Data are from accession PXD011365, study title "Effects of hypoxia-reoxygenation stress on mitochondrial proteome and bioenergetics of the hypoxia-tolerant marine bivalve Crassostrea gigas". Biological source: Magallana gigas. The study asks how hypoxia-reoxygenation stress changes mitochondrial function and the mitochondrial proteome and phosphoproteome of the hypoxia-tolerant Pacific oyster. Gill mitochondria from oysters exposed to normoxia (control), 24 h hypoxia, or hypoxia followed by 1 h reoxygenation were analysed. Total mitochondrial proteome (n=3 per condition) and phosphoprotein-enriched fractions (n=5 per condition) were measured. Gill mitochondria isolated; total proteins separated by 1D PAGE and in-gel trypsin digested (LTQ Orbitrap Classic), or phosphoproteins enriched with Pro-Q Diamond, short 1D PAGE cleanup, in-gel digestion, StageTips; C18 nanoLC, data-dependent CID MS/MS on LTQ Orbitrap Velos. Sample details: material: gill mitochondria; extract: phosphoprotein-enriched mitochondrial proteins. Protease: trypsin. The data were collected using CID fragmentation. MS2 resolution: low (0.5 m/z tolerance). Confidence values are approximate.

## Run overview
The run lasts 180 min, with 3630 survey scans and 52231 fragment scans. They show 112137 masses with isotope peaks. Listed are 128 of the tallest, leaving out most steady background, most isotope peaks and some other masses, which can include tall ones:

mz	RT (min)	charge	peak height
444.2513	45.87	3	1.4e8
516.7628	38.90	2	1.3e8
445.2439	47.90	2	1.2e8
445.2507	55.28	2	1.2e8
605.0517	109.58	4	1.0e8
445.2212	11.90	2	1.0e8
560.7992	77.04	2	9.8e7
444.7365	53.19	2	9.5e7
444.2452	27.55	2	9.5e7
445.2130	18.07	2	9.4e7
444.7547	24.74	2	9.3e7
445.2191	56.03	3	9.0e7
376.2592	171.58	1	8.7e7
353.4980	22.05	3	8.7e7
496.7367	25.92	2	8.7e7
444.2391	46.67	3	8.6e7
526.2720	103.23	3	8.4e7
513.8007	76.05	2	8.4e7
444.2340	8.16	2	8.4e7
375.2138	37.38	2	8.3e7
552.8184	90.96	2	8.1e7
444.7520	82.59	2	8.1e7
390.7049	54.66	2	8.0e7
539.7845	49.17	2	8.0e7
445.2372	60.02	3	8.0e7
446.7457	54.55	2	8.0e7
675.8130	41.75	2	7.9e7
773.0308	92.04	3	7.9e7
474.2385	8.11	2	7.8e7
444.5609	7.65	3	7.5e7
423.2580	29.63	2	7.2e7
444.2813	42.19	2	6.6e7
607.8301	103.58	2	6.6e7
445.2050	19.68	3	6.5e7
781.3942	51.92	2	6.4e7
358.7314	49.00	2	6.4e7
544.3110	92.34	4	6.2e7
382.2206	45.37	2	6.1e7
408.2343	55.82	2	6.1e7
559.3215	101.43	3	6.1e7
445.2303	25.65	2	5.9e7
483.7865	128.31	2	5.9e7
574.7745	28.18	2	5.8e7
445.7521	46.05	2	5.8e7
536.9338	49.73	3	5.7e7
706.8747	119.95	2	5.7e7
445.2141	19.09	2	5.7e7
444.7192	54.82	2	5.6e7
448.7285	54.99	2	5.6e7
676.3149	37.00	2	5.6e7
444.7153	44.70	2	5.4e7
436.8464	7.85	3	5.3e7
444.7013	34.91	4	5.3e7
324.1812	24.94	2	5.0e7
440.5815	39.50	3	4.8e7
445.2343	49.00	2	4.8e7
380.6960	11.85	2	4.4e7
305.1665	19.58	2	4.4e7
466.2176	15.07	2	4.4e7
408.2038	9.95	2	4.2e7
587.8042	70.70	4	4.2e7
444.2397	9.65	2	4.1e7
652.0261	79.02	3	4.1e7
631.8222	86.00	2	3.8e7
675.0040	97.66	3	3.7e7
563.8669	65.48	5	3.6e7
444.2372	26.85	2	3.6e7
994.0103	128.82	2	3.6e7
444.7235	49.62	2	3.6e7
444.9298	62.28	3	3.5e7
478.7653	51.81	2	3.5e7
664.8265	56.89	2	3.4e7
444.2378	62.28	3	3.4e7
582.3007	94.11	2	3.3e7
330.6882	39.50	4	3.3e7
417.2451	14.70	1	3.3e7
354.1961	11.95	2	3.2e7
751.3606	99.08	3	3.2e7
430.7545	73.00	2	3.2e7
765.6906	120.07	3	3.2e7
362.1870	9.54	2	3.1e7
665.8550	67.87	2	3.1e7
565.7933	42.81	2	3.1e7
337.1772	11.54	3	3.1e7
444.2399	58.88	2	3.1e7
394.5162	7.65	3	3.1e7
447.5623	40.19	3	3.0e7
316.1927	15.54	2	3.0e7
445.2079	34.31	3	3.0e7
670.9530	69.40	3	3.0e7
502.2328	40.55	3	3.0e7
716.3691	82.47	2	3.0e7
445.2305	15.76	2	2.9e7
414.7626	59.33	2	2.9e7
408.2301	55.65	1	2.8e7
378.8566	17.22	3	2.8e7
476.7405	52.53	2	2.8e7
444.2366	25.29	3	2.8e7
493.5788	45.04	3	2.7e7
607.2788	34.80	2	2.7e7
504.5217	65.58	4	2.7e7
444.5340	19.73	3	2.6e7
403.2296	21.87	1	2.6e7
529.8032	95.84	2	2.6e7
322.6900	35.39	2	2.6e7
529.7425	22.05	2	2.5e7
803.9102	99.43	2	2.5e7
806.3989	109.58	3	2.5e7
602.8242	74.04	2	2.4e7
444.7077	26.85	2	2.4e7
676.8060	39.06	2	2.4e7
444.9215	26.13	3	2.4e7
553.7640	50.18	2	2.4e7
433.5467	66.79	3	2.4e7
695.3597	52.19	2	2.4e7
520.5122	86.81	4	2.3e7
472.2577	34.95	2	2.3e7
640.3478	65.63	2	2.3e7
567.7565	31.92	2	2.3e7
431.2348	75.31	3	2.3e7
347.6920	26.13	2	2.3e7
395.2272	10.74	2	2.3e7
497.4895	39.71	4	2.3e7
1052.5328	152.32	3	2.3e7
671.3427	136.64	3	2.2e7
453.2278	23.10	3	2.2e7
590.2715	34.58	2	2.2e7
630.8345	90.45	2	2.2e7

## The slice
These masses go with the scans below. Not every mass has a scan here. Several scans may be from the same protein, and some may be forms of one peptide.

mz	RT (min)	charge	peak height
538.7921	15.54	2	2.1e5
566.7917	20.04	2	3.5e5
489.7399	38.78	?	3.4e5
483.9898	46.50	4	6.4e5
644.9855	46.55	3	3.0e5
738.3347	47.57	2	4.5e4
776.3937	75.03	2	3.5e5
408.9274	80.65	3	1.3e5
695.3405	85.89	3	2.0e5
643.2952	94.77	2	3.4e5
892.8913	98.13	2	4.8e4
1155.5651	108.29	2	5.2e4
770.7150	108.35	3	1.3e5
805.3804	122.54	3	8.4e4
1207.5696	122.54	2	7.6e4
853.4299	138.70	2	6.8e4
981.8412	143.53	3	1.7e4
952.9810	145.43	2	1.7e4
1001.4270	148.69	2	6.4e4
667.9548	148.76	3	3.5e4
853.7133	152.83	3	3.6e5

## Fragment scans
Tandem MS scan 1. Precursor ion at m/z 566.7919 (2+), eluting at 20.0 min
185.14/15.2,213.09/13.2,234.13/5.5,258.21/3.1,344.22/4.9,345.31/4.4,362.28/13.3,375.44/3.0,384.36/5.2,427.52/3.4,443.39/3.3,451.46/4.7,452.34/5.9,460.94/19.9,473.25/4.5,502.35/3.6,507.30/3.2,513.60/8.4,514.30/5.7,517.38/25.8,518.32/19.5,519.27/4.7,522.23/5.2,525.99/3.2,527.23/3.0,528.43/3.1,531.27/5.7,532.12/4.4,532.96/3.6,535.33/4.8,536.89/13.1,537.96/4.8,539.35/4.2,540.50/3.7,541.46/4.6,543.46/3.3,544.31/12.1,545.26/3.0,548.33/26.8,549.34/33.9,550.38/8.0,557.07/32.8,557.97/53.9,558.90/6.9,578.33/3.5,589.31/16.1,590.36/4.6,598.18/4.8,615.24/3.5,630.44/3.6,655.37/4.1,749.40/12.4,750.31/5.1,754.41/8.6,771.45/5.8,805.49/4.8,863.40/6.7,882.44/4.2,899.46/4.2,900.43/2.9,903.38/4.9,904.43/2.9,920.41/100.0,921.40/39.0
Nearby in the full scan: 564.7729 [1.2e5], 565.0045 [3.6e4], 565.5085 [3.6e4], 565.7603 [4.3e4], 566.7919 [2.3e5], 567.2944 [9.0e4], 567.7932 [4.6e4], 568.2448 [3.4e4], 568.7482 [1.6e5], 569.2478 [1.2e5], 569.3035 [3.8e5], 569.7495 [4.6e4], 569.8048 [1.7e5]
Annotated peaks:
234.13 → y2+ +SK
362.28 → y3+ +Q
518.32 → y5+ +GV
589.31 → y6+ +A
749.40 → y7+ +C(cam)
863.40 → y8+ +N
920.41 → y9+ +G
460.94 → y9++
517.38 → y10++ +I
213.09 → b2+ +VI
384.36 → b4+ +GN
544.31 → b5+ +C(cam)
615.24 → b6+ +A
771.45 → b8+ +GV
899.46 → b9+ +Q
344.22 → y3-H2O+
903.38 → y9-NH3+
598.18 → b6-NH3+
655.37 → b7-NH3+
754.41 → b8-NH3+
882.44 → b9-NH3+
185.14 → a2+
557.97 → precursor-H2O++
519.27 → y5+ 13C
545.26 → b5+ 13C
590.36 → y6+ 13C
750.31 → y7+ 13C
900.43 → b9+ 13C
904.43 → y9-NH3+ 13C
921.40 → y9+ 13C
Ranked matches: {"VIGNC(cam)AGVQSK": "confident, 99%"}
Source protein: medium-chain acyl-CoA ligase (A0A8W8JF63, Magallana gigas)

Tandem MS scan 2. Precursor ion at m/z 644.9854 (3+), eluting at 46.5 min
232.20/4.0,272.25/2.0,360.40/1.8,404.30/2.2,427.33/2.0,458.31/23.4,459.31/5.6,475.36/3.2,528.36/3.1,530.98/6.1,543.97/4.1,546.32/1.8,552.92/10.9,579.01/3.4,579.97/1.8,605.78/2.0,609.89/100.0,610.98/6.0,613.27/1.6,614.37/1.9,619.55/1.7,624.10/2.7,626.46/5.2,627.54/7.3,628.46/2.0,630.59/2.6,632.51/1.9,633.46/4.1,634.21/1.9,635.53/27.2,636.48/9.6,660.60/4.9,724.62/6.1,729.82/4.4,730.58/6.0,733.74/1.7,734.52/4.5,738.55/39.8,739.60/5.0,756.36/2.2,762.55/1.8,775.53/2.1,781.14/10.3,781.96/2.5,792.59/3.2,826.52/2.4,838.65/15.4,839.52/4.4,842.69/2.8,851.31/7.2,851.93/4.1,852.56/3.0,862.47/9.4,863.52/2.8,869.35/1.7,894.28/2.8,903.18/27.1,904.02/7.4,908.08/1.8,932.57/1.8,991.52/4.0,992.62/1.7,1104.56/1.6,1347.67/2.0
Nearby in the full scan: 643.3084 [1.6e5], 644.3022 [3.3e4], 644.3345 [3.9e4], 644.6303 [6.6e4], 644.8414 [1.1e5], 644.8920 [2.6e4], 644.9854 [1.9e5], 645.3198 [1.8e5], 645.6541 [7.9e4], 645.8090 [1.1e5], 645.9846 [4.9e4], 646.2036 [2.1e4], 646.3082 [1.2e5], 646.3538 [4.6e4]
Annotated peaks:
232.20 → y2+ +GR
579.01 → y10++
660.60 → y11++ +Y
724.62 → y12++ +Q
781.14 → y13++ +L
838.65 → y14++ +D
903.18 → y15++ +E
738.55 → b12++
851.31 → b14++ +PE
862.47 → a7+
458.31 → y4+ or y8++
Ranked matches: {"KEDLQYIQGERDPEGR": "confident, 99%"}
Source protein: Uncharacterized protein (CGI_10017178, K1QFW9, Magallana gigas)

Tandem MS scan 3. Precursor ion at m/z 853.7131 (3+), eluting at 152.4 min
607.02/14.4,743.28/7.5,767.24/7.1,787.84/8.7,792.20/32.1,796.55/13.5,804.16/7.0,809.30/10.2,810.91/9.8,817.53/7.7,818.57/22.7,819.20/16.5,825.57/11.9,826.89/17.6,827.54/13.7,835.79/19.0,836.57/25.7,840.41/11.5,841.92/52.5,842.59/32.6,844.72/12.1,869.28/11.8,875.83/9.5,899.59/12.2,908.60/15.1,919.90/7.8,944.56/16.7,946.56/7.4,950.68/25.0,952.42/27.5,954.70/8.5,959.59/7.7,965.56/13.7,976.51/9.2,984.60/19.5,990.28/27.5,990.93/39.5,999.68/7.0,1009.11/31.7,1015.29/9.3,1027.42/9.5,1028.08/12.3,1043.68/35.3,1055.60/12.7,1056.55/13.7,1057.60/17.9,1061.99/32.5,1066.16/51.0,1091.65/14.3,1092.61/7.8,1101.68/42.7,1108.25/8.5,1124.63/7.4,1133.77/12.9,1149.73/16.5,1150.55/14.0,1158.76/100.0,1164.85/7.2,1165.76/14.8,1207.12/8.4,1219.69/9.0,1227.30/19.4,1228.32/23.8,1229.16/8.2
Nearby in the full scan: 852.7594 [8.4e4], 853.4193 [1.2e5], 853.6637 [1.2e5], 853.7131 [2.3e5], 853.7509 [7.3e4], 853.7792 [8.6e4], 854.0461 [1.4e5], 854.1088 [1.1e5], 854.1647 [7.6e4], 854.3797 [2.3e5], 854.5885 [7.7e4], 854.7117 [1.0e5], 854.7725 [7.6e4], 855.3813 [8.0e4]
Annotated peaks: nothing assigned
Ranked matches: no confident match

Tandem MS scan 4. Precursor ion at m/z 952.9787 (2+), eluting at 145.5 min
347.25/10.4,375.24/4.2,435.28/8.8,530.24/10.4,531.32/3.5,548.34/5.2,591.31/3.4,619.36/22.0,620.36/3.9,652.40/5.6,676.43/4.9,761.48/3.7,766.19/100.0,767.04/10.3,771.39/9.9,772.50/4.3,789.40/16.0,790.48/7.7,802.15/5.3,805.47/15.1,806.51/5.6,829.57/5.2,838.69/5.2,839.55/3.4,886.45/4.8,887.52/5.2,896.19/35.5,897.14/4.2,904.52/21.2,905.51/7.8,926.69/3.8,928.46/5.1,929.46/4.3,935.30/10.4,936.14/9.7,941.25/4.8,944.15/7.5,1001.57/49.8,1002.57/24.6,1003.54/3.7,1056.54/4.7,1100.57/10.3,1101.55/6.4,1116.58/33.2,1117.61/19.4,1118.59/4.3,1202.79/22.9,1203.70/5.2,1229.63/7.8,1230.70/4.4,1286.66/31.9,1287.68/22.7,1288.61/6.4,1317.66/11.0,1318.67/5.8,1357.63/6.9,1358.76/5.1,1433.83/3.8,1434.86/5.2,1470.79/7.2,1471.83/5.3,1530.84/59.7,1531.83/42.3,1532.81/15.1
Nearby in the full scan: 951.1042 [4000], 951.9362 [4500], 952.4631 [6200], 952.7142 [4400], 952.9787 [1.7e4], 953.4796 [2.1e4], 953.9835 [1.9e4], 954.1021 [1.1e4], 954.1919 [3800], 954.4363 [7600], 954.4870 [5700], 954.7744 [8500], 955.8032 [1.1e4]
Annotated peaks:
435.28 → y4+
548.34 → y5+ +L
805.47 → y7+ +WA
904.52 → y8+ +V
1001.57 → y9+ +P
1116.58 → y10+ +D
1229.63 → y11+ +L
1286.66 → y12+ +G
1433.83 → y13+ +F
1530.84 → y14+ +P
766.19 → y14++
896.19 → y16++ +PY
375.24 → b4+
676.43 → b7+ +PFG
789.40 → b8+ +L
1100.57 → b11+ +DPV
1357.63 → b13+ +WA
1470.79 → b14+ +L
530.24 → y5-H2O+
771.39 → b8-H2O+
347.25 → a4+
591.31 → a6+
761.48 → a8+
619.36 → b6+ or y6+
944.15 → precursor-H2O++
772.50 → b8-H2O+ 13C
790.48 → b8+ 13C
806.51 → y7+ 13C
905.51 → y8+ 13C
1002.57 → y9+ 13C
1101.55 → b11+ 13C
1117.61 → y10+ 13C
1230.70 → y11+ 13C
1287.68 → y12+ 13C
1358.76 → b13+ 13C
1471.83 → b14+ 13C
1531.83 → y14+ 13C
Ranked matches: {"GGPYPFGLDPVWALSSNK": "confident, 99%"}
Source protein: a variant or close relative of V-type proton ATPase subunit a (CGI_10020638, K1QKL8, Magallana gigas)

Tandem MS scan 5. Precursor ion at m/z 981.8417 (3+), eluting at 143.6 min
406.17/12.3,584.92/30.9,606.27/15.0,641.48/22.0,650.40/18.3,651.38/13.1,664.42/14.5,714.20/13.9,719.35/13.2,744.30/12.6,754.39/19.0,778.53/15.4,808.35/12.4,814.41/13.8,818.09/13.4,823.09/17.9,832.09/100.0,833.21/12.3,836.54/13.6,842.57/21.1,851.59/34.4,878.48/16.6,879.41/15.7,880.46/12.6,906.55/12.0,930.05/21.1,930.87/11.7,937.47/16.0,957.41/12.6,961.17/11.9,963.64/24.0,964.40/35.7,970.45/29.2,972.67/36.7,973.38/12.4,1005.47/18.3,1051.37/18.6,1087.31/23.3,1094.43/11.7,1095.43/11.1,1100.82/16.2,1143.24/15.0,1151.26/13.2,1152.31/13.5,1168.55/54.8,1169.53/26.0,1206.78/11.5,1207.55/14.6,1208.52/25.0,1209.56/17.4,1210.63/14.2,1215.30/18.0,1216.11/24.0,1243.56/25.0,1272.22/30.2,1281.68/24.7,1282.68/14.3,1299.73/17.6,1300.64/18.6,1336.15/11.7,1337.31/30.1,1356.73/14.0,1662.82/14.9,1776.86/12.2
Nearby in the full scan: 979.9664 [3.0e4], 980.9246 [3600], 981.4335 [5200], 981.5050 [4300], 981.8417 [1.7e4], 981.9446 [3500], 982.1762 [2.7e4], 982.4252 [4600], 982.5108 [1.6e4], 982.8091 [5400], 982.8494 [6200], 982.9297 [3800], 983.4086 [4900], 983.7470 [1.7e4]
Annotated peaks:
744.30 → y7+
957.41 → y9+ +NV
1168.55 → y11+ +PN
584.92 → y11++
1281.68 → y12+ +L
641.48 → y12++
970.45 → y18++
664.42 → b7+
906.55 → b9+ +EI
1005.47 → b10+ +V
1662.82 → b16+
832.09 → b16++
937.47 → b18++ +LP
1051.37 → b20++ +NN
1100.82 → b21++ +V
1300.64 → b25++
961.17 → y18-H2O++
823.09 → b16-H2O++
878.48 → a9+
1169.53 → y11+ 13C
1282.68 → y12+ 13C
Ranked matches: {"PAPGIDLEIVDEEGNILPNNVEGNVGLR": "probable, 90%"}
Source protein: medium-chain acyl-CoA ligase (A0A8W8JF63, Magallana gigas)

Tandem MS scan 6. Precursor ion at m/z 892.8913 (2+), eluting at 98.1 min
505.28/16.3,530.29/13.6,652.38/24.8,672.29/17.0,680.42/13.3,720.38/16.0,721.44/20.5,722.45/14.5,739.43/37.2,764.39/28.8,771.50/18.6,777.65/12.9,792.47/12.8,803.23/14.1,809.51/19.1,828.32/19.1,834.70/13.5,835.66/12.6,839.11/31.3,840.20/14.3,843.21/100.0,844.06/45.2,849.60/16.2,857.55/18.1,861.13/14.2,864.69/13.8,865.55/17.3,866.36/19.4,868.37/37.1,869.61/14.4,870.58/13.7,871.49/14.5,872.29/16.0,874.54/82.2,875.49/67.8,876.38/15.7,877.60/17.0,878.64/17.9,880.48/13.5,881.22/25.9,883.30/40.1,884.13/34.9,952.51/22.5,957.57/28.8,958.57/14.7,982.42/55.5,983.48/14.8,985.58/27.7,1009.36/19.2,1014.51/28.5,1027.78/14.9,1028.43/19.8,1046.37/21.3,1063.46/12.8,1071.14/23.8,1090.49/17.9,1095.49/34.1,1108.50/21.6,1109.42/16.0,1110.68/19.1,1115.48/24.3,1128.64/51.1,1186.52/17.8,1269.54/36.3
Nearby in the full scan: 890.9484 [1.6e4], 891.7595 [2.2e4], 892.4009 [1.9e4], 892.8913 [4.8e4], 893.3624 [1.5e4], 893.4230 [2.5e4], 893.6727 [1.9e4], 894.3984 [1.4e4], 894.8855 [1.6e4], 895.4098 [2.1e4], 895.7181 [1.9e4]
Annotated peaks:
505.28 → y4+
652.38 → y5+ +F
739.43 → y6+ +S
868.37 → y7+ +E
982.42 → y8+ +N
1095.49 → y9+ +L
1269.54 → y10+ +C(pam)
828.32 → y13++ +EEQ
803.23 → b6+
1046.37 → b8+ +NE
672.29 → b5-H2O+
1028.43 → b8-H2O+
1115.48 → b9-H2O+
983.48 → y8+ 13C
Ranked matches: {"EEEQC(pam)LNESFMNLK": "probable, 90%"}
Source protein: BAI1-associated protein 3 (CGI_10020917, K1PNI3, Magallana gigas)

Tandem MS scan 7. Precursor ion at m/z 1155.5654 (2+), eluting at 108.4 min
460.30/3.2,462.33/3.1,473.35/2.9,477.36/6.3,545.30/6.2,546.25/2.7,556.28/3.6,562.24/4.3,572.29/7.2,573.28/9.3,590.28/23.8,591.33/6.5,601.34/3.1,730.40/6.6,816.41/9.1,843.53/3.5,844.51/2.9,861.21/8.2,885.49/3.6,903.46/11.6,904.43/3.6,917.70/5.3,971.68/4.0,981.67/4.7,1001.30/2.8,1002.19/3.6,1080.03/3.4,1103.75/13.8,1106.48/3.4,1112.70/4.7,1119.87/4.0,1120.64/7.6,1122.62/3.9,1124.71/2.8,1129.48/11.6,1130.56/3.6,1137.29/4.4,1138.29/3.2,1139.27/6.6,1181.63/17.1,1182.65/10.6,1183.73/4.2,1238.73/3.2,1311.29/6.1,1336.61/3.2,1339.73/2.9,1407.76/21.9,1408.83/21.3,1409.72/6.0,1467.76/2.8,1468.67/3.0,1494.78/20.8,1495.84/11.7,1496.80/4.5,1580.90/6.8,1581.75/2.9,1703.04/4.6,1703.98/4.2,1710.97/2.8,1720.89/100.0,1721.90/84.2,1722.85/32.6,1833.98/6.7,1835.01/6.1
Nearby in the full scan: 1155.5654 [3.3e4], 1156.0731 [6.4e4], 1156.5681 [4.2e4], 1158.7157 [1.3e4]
Annotated peaks:
473.35 → y3+ +YYK
601.34 → y4+ +Q
730.40 → y5+ +E
843.53 → y6+ +I
1181.63 → y9+ +PLQ
1407.76 → y11+ +PE
1494.78 → y12+ +S
1720.89 → y14+ +PE
861.21 → y14++
1833.98 → y15+ +L
917.70 → y15++
981.67 → y16++ +Q
477.36 → b4+
590.28 → b5+ +L
816.41 → b7+ +PE
903.46 → b8+ +S
1129.48 → b10+ +PE
1339.73 → b12+ +PL
1467.76 → b13+ +Q
1580.90 → b14+ +I
460.30 → b4-NH3+
572.29 → b5-H2O+
573.28 → b5-NH3+
885.49 → b8-H2O+
904.43 → b8+ 13C
1130.56 → b10+ 13C
1182.65 → y9+ 13C
1408.83 → y11+ 13C
1468.67 → b13+ 13C
1495.84 → y12+ 13C
1581.75 → b14+ 13C
1721.90 → y14+ 13C
1835.01 → y15+ 13C
Ranked matches: {"YGQQLPESPEPLQIEQYYK": "confident, 99%"}
Source protein: BAI1-associated protein 3 (CGI_10020917, K1PNI3, Magallana gigas)

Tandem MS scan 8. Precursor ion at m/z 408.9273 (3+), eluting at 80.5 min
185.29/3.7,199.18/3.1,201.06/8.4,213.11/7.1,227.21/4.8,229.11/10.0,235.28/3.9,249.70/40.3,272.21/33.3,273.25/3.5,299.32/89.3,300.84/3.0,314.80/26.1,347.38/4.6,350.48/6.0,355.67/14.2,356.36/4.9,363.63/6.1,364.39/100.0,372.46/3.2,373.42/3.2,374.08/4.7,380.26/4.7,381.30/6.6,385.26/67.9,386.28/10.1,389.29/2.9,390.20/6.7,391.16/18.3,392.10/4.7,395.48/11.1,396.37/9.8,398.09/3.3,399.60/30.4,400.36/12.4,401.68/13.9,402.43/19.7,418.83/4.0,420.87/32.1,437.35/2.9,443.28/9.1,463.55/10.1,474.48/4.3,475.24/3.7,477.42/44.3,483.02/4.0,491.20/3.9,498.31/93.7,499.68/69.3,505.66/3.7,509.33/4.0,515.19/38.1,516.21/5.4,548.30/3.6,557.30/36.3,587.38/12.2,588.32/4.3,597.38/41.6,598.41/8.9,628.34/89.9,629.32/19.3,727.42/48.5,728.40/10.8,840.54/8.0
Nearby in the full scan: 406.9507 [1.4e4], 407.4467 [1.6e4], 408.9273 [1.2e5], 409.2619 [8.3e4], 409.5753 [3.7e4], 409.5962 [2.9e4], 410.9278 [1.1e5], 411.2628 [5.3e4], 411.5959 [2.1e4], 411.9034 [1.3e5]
Annotated peaks:
272.21 → y2+ +PR
385.26 → y3+ +L
498.31 → y4+ +I
597.38 → y5+ +V
299.32 → y5++
515.19 → b5+
628.34 → b6+ +I
314.80 → b6++
727.42 → b7+ +V
364.39 → b7++
840.54 → b8+ +I
420.87 → b8++
477.42 → b9++ +L
386.28 → y3+ 13C
516.21 → b5+ 13C
598.41 → y5+ 13C
629.32 → b6+ 13C
728.40 → b7+ 13C
Ranked matches: {"KGDTLIVILPR": "confident, 99%"}
Source protein: medium-chain acyl-CoA ligase (A0A8W8JF63, Magallana gigas)

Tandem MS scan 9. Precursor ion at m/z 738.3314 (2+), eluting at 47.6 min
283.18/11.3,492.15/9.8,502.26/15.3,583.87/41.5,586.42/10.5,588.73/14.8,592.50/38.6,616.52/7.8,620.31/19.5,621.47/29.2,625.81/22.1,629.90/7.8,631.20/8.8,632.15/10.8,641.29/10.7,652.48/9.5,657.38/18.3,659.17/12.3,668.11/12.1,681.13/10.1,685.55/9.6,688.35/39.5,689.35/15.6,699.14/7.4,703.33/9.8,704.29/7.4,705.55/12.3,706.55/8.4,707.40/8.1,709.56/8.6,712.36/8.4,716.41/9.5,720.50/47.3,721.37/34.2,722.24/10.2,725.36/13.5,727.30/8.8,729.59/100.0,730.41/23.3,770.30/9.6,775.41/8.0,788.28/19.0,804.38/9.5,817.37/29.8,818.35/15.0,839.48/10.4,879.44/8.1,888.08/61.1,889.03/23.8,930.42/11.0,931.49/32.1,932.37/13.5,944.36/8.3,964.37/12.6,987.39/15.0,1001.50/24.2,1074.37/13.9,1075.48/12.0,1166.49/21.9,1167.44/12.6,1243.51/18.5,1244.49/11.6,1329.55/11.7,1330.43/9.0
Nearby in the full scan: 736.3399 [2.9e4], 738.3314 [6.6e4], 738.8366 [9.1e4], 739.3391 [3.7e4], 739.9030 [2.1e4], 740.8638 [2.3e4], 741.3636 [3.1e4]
Annotated peaks:
502.26 → y4+
688.35 → y6+ +GE
817.37 → y7+ +E
930.42 → y8+ +L
987.39 → y9+ +G
1074.37 → y10+ +S
652.48 → y13++ +GGD
659.17 → b8+
788.28 → b9+ +E
1329.55 → b14+
641.29 → b8-H2O+
770.30 → b9-H2O+
631.20 → y5+ or a8+
729.59 → precursor-H2O++
689.35 → y6+ 13C
818.35 → y7+ 13C
1075.48 → y10+ 13C
1330.43 → b14+ 13C
Ranked matches: {"DGGGDSGLEGENQIK": "confident, 99%"}
Source protein: Phospholipid/glycerol acyltransferase domain-containing protein (A0A8W8IMQ1, Magallana gigas)

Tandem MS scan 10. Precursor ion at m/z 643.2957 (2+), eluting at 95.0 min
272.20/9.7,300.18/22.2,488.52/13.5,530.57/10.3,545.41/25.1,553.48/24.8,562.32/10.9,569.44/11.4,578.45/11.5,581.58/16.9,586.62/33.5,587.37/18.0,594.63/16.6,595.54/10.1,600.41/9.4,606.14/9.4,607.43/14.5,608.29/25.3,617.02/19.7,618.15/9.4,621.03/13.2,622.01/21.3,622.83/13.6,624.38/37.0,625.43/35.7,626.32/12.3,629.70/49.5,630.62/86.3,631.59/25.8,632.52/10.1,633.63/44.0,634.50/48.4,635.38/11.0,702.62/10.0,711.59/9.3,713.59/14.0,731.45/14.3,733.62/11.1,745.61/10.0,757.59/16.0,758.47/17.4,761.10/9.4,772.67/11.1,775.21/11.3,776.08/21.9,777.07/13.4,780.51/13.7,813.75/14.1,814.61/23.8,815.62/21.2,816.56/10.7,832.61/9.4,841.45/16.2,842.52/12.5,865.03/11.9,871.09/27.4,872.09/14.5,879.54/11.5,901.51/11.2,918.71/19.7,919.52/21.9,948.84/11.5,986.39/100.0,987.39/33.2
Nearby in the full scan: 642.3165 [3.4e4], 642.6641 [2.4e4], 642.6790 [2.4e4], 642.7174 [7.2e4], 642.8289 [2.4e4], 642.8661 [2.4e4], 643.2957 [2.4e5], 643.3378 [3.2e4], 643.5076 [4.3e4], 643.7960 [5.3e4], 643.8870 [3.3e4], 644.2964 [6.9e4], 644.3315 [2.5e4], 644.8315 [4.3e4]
Annotated peaks:
553.48 → y4+
814.61 → y6+ +NF
986.39 → y8+ +GD
300.18 → b2+ +LW
586.62 → b5+ +GDN
733.62 → b6+ +F
569.44 → b5-NH3+
879.54 → b7-NH3+
634.50 → precursor-H2O++
987.39 → y8+ 13C
Ranked matches: {"LWGDNFYNEK": "probable, 90%"}
Source protein: Uncharacterized protein (CGI_10017178, K1QFW9, Magallana gigas)

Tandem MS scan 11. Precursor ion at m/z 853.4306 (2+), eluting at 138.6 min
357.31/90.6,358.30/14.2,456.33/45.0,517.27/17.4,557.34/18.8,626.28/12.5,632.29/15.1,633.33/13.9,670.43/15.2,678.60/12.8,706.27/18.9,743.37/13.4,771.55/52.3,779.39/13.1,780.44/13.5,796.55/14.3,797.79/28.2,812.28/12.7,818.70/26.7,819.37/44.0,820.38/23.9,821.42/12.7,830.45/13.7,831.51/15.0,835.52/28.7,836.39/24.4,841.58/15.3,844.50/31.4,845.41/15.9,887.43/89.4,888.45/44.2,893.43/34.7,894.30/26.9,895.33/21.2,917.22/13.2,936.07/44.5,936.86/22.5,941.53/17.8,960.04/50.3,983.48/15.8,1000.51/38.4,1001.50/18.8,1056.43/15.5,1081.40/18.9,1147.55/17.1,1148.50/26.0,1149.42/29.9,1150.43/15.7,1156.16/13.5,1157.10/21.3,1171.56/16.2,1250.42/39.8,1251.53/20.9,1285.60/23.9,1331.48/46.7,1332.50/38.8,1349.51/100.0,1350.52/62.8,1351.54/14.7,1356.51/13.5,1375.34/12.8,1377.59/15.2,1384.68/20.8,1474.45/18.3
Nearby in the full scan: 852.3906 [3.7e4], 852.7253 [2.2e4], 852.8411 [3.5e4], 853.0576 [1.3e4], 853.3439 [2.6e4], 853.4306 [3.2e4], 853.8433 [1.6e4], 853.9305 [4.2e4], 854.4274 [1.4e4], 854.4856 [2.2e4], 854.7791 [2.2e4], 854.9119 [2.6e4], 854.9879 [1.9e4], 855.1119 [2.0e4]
Annotated peaks:
357.31 → y3+ +PIK
456.33 → y4+ +V
557.34 → y5+ +T
670.43 → y6+ +I
830.45 → y7+ +C(cam)
887.43 → y8+ +G
1000.51 → y9+ +L
1147.55 → y10+ +F
1377.59 → y12+ +DD
796.55 → y14++ +DV
706.27 → b7+
819.37 → b8+ +L
1149.42 → b11+ +GC(cam)I
1250.42 → b12+ +T
1349.51 → b13+ +V
983.48 → y9-NH3+
1331.48 → b13-H2O+
844.50 → precursor-H2O++
358.30 → y3+ 13C
820.38 → b8+ 13C
888.45 → y8+ 13C
1001.50 → y9+ 13C
1150.43 → b11+ 13C
1251.53 → b12+ 13C
1332.50 → b13-H2O+ 13C
1350.52 → b13+ 13C
Ranked matches: {"GGDVDDFLGC(cam)ITVPIK": "confident, 99%"}
Source protein: BAI1-associated protein 3 (CGI_10020917, K1PNI3, Magallana gigas)

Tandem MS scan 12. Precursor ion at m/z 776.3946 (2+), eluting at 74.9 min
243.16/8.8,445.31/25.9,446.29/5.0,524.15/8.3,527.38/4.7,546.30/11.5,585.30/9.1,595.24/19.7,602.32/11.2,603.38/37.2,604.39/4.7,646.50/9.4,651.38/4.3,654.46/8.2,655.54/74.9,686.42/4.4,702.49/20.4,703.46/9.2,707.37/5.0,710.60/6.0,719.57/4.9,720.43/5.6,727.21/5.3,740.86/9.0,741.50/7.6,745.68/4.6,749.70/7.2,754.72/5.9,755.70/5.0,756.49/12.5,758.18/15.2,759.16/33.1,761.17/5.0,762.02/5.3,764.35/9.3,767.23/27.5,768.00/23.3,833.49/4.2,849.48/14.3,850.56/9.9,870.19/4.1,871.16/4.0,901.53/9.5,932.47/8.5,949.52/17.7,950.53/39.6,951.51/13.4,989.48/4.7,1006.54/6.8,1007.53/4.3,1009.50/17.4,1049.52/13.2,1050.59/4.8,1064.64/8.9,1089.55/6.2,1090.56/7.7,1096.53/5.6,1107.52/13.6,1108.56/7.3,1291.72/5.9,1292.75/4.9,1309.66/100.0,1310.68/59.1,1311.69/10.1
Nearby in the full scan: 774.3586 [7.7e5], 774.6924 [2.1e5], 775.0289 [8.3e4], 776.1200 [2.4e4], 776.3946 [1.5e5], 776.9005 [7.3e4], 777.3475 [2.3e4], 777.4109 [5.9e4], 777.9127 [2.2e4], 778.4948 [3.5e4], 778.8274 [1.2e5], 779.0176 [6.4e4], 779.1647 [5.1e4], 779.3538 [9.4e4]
Annotated peaks:
445.31 → y5+
546.30 → y6+ +T
603.38 → y7+ +G
702.49 → y8+ +V
849.48 → y9+ +F
950.53 → y10+ +T
1049.52 → y11+ +V
1309.66 → y13+ +PY
655.54 → y13++
719.57 → y14++ +Q
243.16 → b2+ +NQ
602.32 → b5+ +PYV
949.52 → b8+ +TFV
1006.54 → b9+ +G
1107.52 → b10+ +T
1291.72 → y13-H2O+
646.50 → y13-H2O++
585.30 → b5-NH3+
686.42 → b6-NH3+
833.49 → b7-NH3+
989.48 → b9-NH3+
1089.55 → b10-H2O+
1090.56 → b10-NH3+
932.47 → b8-NH3+ or y10-H2O+
767.23 → precursor-H2O++
446.29 → y5+ 13C
604.39 → y7+ 13C
850.56 → y9+ 13C
951.51 → y10+ 13C
1007.53 → b9+ 13C
1050.59 → y11+ 13C
1108.56 → b10+ 13C
1310.68 → y13+ 13C
Ranked matches: {"NQPYVTFVGTPGSGK": "confident, 99%"}
Source protein: DZIP3-like HEPN domain-containing protein (A0A8W8NTU2, Magallana gigas)

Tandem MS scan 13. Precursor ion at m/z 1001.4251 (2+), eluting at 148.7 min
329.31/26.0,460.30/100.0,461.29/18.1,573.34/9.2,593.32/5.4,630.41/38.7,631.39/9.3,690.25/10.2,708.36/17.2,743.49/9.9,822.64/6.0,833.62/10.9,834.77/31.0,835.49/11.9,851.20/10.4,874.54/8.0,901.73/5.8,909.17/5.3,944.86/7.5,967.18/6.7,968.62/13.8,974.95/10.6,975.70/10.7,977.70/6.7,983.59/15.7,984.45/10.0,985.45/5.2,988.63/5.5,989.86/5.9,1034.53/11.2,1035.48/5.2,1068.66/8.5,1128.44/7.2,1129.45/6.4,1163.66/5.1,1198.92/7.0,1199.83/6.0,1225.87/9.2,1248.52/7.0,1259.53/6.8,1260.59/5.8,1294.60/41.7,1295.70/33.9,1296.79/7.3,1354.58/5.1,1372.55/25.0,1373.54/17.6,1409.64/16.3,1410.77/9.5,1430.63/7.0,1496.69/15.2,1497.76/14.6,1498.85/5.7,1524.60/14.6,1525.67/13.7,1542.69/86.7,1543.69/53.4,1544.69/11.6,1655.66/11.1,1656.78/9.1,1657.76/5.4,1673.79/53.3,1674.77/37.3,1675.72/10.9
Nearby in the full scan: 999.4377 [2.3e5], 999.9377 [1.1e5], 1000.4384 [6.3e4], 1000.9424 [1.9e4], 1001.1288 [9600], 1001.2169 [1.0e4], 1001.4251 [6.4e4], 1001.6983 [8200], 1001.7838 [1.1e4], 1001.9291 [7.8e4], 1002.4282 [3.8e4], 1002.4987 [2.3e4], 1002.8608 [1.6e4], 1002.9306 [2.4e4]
Annotated peaks:
329.31 → y3+ +PGR
460.30 → y4+ +M
573.34 → y5+ +I
630.41 → y6+ +G
743.49 → y7+ +L
874.54 → y8+ +M
1034.53 → y9+ +C(cam)
1294.60 → y11+ +PY
1409.64 → y12+ +D
1496.69 → y13+ +S
822.64 → y14++ +F
851.20 → y15++ +G
593.32 → b6+
708.36 → b7+ +D
1128.44 → b10+ +PYC(cam)
1259.53 → b11+ +M
1372.55 → b12+ +L
1542.69 → b14+ +GI
1673.79 → b15+ +M
690.25 → b7-H2O+
1354.58 → b12-H2O+
1524.60 → b14-H2O+
1655.66 → b15-H2O+
461.29 → y4+ 13C
631.39 → y6+ 13C
1035.48 → y9+ 13C
1129.45 → b10+ 13C
1260.59 → b11+ 13C
1295.70 → y11+ 13C
1373.54 → b12+ 13C
1410.77 → y12+ 13C
1497.76 → y13+ 13C
1525.67 → b14-H2O+ 13C
1543.69 → b14+ 13C
1656.78 → b15-H2O+ 13C
1674.77 → b15+ 13C
Ranked matches: {"DADGFSDPYC(cam)MLGIMPGR": "confident, 99%"}
Source protein: BAI1-associated protein 3 (CGI_10020917, K1PNI3, Magallana gigas)

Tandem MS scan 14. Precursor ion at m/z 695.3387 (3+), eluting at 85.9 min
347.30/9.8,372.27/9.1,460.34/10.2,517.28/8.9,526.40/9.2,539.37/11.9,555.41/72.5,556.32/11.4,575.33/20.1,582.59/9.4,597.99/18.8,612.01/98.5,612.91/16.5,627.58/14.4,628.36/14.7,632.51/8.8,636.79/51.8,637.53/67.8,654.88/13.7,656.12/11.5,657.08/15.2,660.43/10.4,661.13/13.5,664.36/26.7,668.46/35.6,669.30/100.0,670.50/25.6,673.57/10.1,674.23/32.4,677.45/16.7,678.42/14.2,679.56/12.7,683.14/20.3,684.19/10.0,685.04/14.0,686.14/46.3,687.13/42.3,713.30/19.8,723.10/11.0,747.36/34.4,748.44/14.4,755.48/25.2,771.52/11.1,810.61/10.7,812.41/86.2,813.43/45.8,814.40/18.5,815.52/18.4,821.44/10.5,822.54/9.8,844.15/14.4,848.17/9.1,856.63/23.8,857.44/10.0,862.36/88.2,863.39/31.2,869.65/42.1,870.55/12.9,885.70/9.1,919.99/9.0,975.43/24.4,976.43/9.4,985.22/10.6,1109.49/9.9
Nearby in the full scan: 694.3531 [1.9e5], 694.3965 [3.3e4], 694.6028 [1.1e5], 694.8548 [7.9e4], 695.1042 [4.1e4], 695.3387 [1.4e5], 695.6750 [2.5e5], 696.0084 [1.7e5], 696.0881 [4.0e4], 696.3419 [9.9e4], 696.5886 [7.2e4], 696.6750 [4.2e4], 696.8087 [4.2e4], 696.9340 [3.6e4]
Annotated peaks:
347.30 → y3+ +TAR
460.34 → y4+ +I
575.33 → y5+ +D
747.36 → y7+ +N(deam)G
862.36 → y8+ +D
975.43 → y9+ +I
636.79 → y12++ +PEA
812.41 → b8+
1109.49 → b11+ +PEA
555.41 → b11++
612.01 → b12++ +I
669.30 → b13++ +D
755.48 → b15++ +N(deam)G
869.65 → b17++ +DI
660.43 → b13-H2O++
919.99 → b18++ or y18-H2O++
748.44 → y7+ 13C
813.43 → b8+ 13C
863.39 → y8+ 13C
976.43 → y9+ 13C
Ranked matches: {"ARPMADGLPEAIDN(deam)GDITAR": "confident, 98%"}
Source protein: Uncharacterized protein (CGI_10017178, K1QFW9, Magallana gigas)

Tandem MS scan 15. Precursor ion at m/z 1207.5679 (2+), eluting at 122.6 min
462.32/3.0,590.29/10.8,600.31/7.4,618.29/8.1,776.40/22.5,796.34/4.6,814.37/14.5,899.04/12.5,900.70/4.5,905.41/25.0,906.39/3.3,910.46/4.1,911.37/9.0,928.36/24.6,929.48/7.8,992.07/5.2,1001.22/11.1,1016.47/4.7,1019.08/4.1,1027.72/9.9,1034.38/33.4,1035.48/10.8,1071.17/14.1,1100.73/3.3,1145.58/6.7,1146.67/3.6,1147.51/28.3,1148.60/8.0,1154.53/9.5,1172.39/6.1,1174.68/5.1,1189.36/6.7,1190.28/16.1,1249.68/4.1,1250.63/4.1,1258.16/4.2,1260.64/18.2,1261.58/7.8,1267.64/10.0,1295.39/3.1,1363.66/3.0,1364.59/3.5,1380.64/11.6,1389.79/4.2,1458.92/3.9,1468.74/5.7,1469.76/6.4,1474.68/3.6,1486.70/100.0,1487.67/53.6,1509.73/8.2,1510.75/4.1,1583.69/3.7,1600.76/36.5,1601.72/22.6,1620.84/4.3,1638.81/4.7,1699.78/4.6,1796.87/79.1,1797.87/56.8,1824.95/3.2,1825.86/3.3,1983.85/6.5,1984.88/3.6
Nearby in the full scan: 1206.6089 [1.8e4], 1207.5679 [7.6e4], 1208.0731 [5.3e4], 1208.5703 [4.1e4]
Annotated peaks:
462.32 → y4+
590.29 → y5+ +Q
776.40 → y6+ +W
905.41 → y7+ +E
1034.38 → y8+ +E
1147.51 → y9+ +L
1260.64 → y10+ +L
1389.79 → y11+ +E
1486.70 → y12+ +P
1600.76 → y13+ +N
1699.78 → y14+ +V
1796.87 → y15+ +P
899.04 → y15++
992.07 → y17++ +GE
1027.72 → y18++ +A
1071.17 → y19++ +S
618.29 → b6+
814.37 → b8+ +PV
928.36 → b9+ +N
1154.53 → b11+ +PE
1267.64 → b12+ +L
1380.64 → b13+ +L
1509.73 → b14+ +E
1638.81 → b15+ +E
1824.95 → b16+ +W
1016.47 → y8-H2O+
1468.74 → y12-H2O+
1469.76 → y12-NH3+
1583.69 → y13-NH3+
600.31 → b6-H2O+
796.34 → b8-H2O+
910.46 → b9-H2O+
911.37 → b9-NH3+
1249.68 → b12-H2O+
1363.66 → b13-NH3+
1620.84 → b15-H2O+
906.39 → y7+ 13C
929.48 → b9+ 13C
1035.48 → y8+ 13C
1148.60 → y9+ 13C
1261.58 → y10+ 13C
1487.67 → y12+ 13C
1510.75 → b14+ 13C
1601.72 → y13+ 13C
1797.87 → y15+ 13C
1825.86 → b16+ 13C
Ranked matches: {"C(cam)LSAGEPVNPELLEEWQEGTR": "confident, 99%"}
Source protein: medium-chain acyl-CoA ligase (A0A8W8JF63, Magallana gigas)

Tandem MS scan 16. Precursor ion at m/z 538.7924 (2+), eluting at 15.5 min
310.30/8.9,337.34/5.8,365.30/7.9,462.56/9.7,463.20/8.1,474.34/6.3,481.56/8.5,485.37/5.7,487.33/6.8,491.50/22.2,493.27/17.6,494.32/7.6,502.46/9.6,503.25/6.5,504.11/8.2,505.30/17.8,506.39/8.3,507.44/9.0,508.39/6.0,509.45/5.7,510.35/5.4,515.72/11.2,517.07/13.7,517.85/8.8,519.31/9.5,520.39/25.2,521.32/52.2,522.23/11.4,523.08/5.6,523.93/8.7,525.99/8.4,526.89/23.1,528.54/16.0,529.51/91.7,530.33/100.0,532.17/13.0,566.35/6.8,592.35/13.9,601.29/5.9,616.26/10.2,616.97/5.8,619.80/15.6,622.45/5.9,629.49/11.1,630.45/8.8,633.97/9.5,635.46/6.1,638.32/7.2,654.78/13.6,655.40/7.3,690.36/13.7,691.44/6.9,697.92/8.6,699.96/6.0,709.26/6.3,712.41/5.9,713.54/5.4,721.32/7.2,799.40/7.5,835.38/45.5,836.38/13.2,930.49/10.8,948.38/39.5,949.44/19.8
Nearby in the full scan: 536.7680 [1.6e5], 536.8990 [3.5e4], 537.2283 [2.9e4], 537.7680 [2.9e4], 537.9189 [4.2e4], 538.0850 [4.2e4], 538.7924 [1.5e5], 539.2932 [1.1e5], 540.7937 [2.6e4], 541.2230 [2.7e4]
Annotated peaks:
365.30 → y3+ +SMK
493.27 → y4+ +Q
592.35 → y5+ +V
721.32 → y6+ +E
835.38 → y7+ +N
948.38 → y8+ +L
485.37 → b4+
712.41 → b6+ +VQ
799.40 → b7+ +S
930.49 → b8+ +M
566.35 → b5-H2O+
529.51 → precursor-H2O++
494.32 → y4+ 13C
836.38 → y7+ 13C
949.44 → y8+ 13C
Ranked matches: {"KLNEVQSMK": "confident, 99%"}
Source protein: BAI1-associated protein 3 (CGI_10020917, K1PNI3, Magallana gigas)

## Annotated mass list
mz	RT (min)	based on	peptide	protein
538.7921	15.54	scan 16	KLNEVQSMK	BAI1-associated protein 3 (K1PNI3)
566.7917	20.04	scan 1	VIGNC(cam)AGVQSK	medium-chain acyl-CoA ligase (A0A8W8JF63)
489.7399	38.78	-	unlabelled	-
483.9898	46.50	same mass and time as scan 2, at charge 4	KEDLQYIQGERDPEGR	Uncharacterized protein (K1QFW9)
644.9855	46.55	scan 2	KEDLQYIQGERDPEGR	Uncharacterized protein (K1QFW9)
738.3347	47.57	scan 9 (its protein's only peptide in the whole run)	DGGGDSGLEGENQIK	Phospholipid/glycerol acyltransferase domain-containing protein (A0A8W8IMQ1) (rests on one peptide)
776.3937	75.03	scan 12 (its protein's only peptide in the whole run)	NQPYVTFVGTPGSGK	DZIP3-like HEPN domain-containing protein (A0A8W8NTU2) (rests on one peptide)
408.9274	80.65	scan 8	KGDTLIVILPR	medium-chain acyl-CoA ligase (A0A8W8JF63)
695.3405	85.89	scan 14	ARPMADGLPEAIDN(deam)GDITAR	Uncharacterized protein (K1QFW9)
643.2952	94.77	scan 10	LWGDNFYNEK	Uncharacterized protein (K1QFW9)
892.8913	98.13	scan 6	EEEQC(pam)LNESFMNLK	BAI1-associated protein 3 (K1PNI3)
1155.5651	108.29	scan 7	YGQQLPESPEPLQIEQYYK	BAI1-associated protein 3 (K1PNI3)
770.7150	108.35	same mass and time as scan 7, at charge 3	YGQQLPESPEPLQIEQYYK	BAI1-associated protein 3 (K1PNI3)
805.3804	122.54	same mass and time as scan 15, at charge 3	C(cam)LSAGEPVNPELLEEWQEGTR	medium-chain acyl-CoA ligase (A0A8W8JF63)
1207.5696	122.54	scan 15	C(cam)LSAGEPVNPELLEEWQEGTR	medium-chain acyl-CoA ligase (A0A8W8JF63)
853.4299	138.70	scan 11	GGDVDDFLGC(cam)ITVPIK	BAI1-associated protein 3 (K1PNI3)
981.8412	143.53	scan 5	PAPGIDLEIVDEEGNILPNNVEGNVGLR	medium-chain acyl-CoA ligase (A0A8W8JF63)
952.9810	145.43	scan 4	GGPYPFGLDPVWALSSNK	a variant or close relative of V-type proton ATPase subunit a (K1QKL8)
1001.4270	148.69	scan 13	DADGFSDPYC(cam)MLGIMPGR	BAI1-associated protein 3 (K1PNI3)
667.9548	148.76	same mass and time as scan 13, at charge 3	DADGFSDPYC(cam)MLGIMPGR	BAI1-associated protein 3 (K1PNI3)
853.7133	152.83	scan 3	unlabelled	-

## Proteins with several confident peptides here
- Scans 1, 5, 8 and 15: 4 peptides of medium-chain acyl-CoA ligase (A0A8W8JF63, Magallana gigas). These scans cover residues 148-158, 213-223, 381-401 and 434-461 of its 619 residues.
- Scans 2, 10 and 14: 3 peptides of Uncharacterized protein (CGI_10017178, K1QFW9, Magallana gigas). These scans cover residues 92-107, 258-267 and 599-618 of its 851 residues.
- Scans 6, 7, 11, 13 and 16: 5 peptides of BAI1-associated protein 3 (CGI_10020917, K1PNI3, Magallana gigas). These scans cover residues 144-161, 262-270, 289-304, 445-458 and 634-652 of its 1504 residues.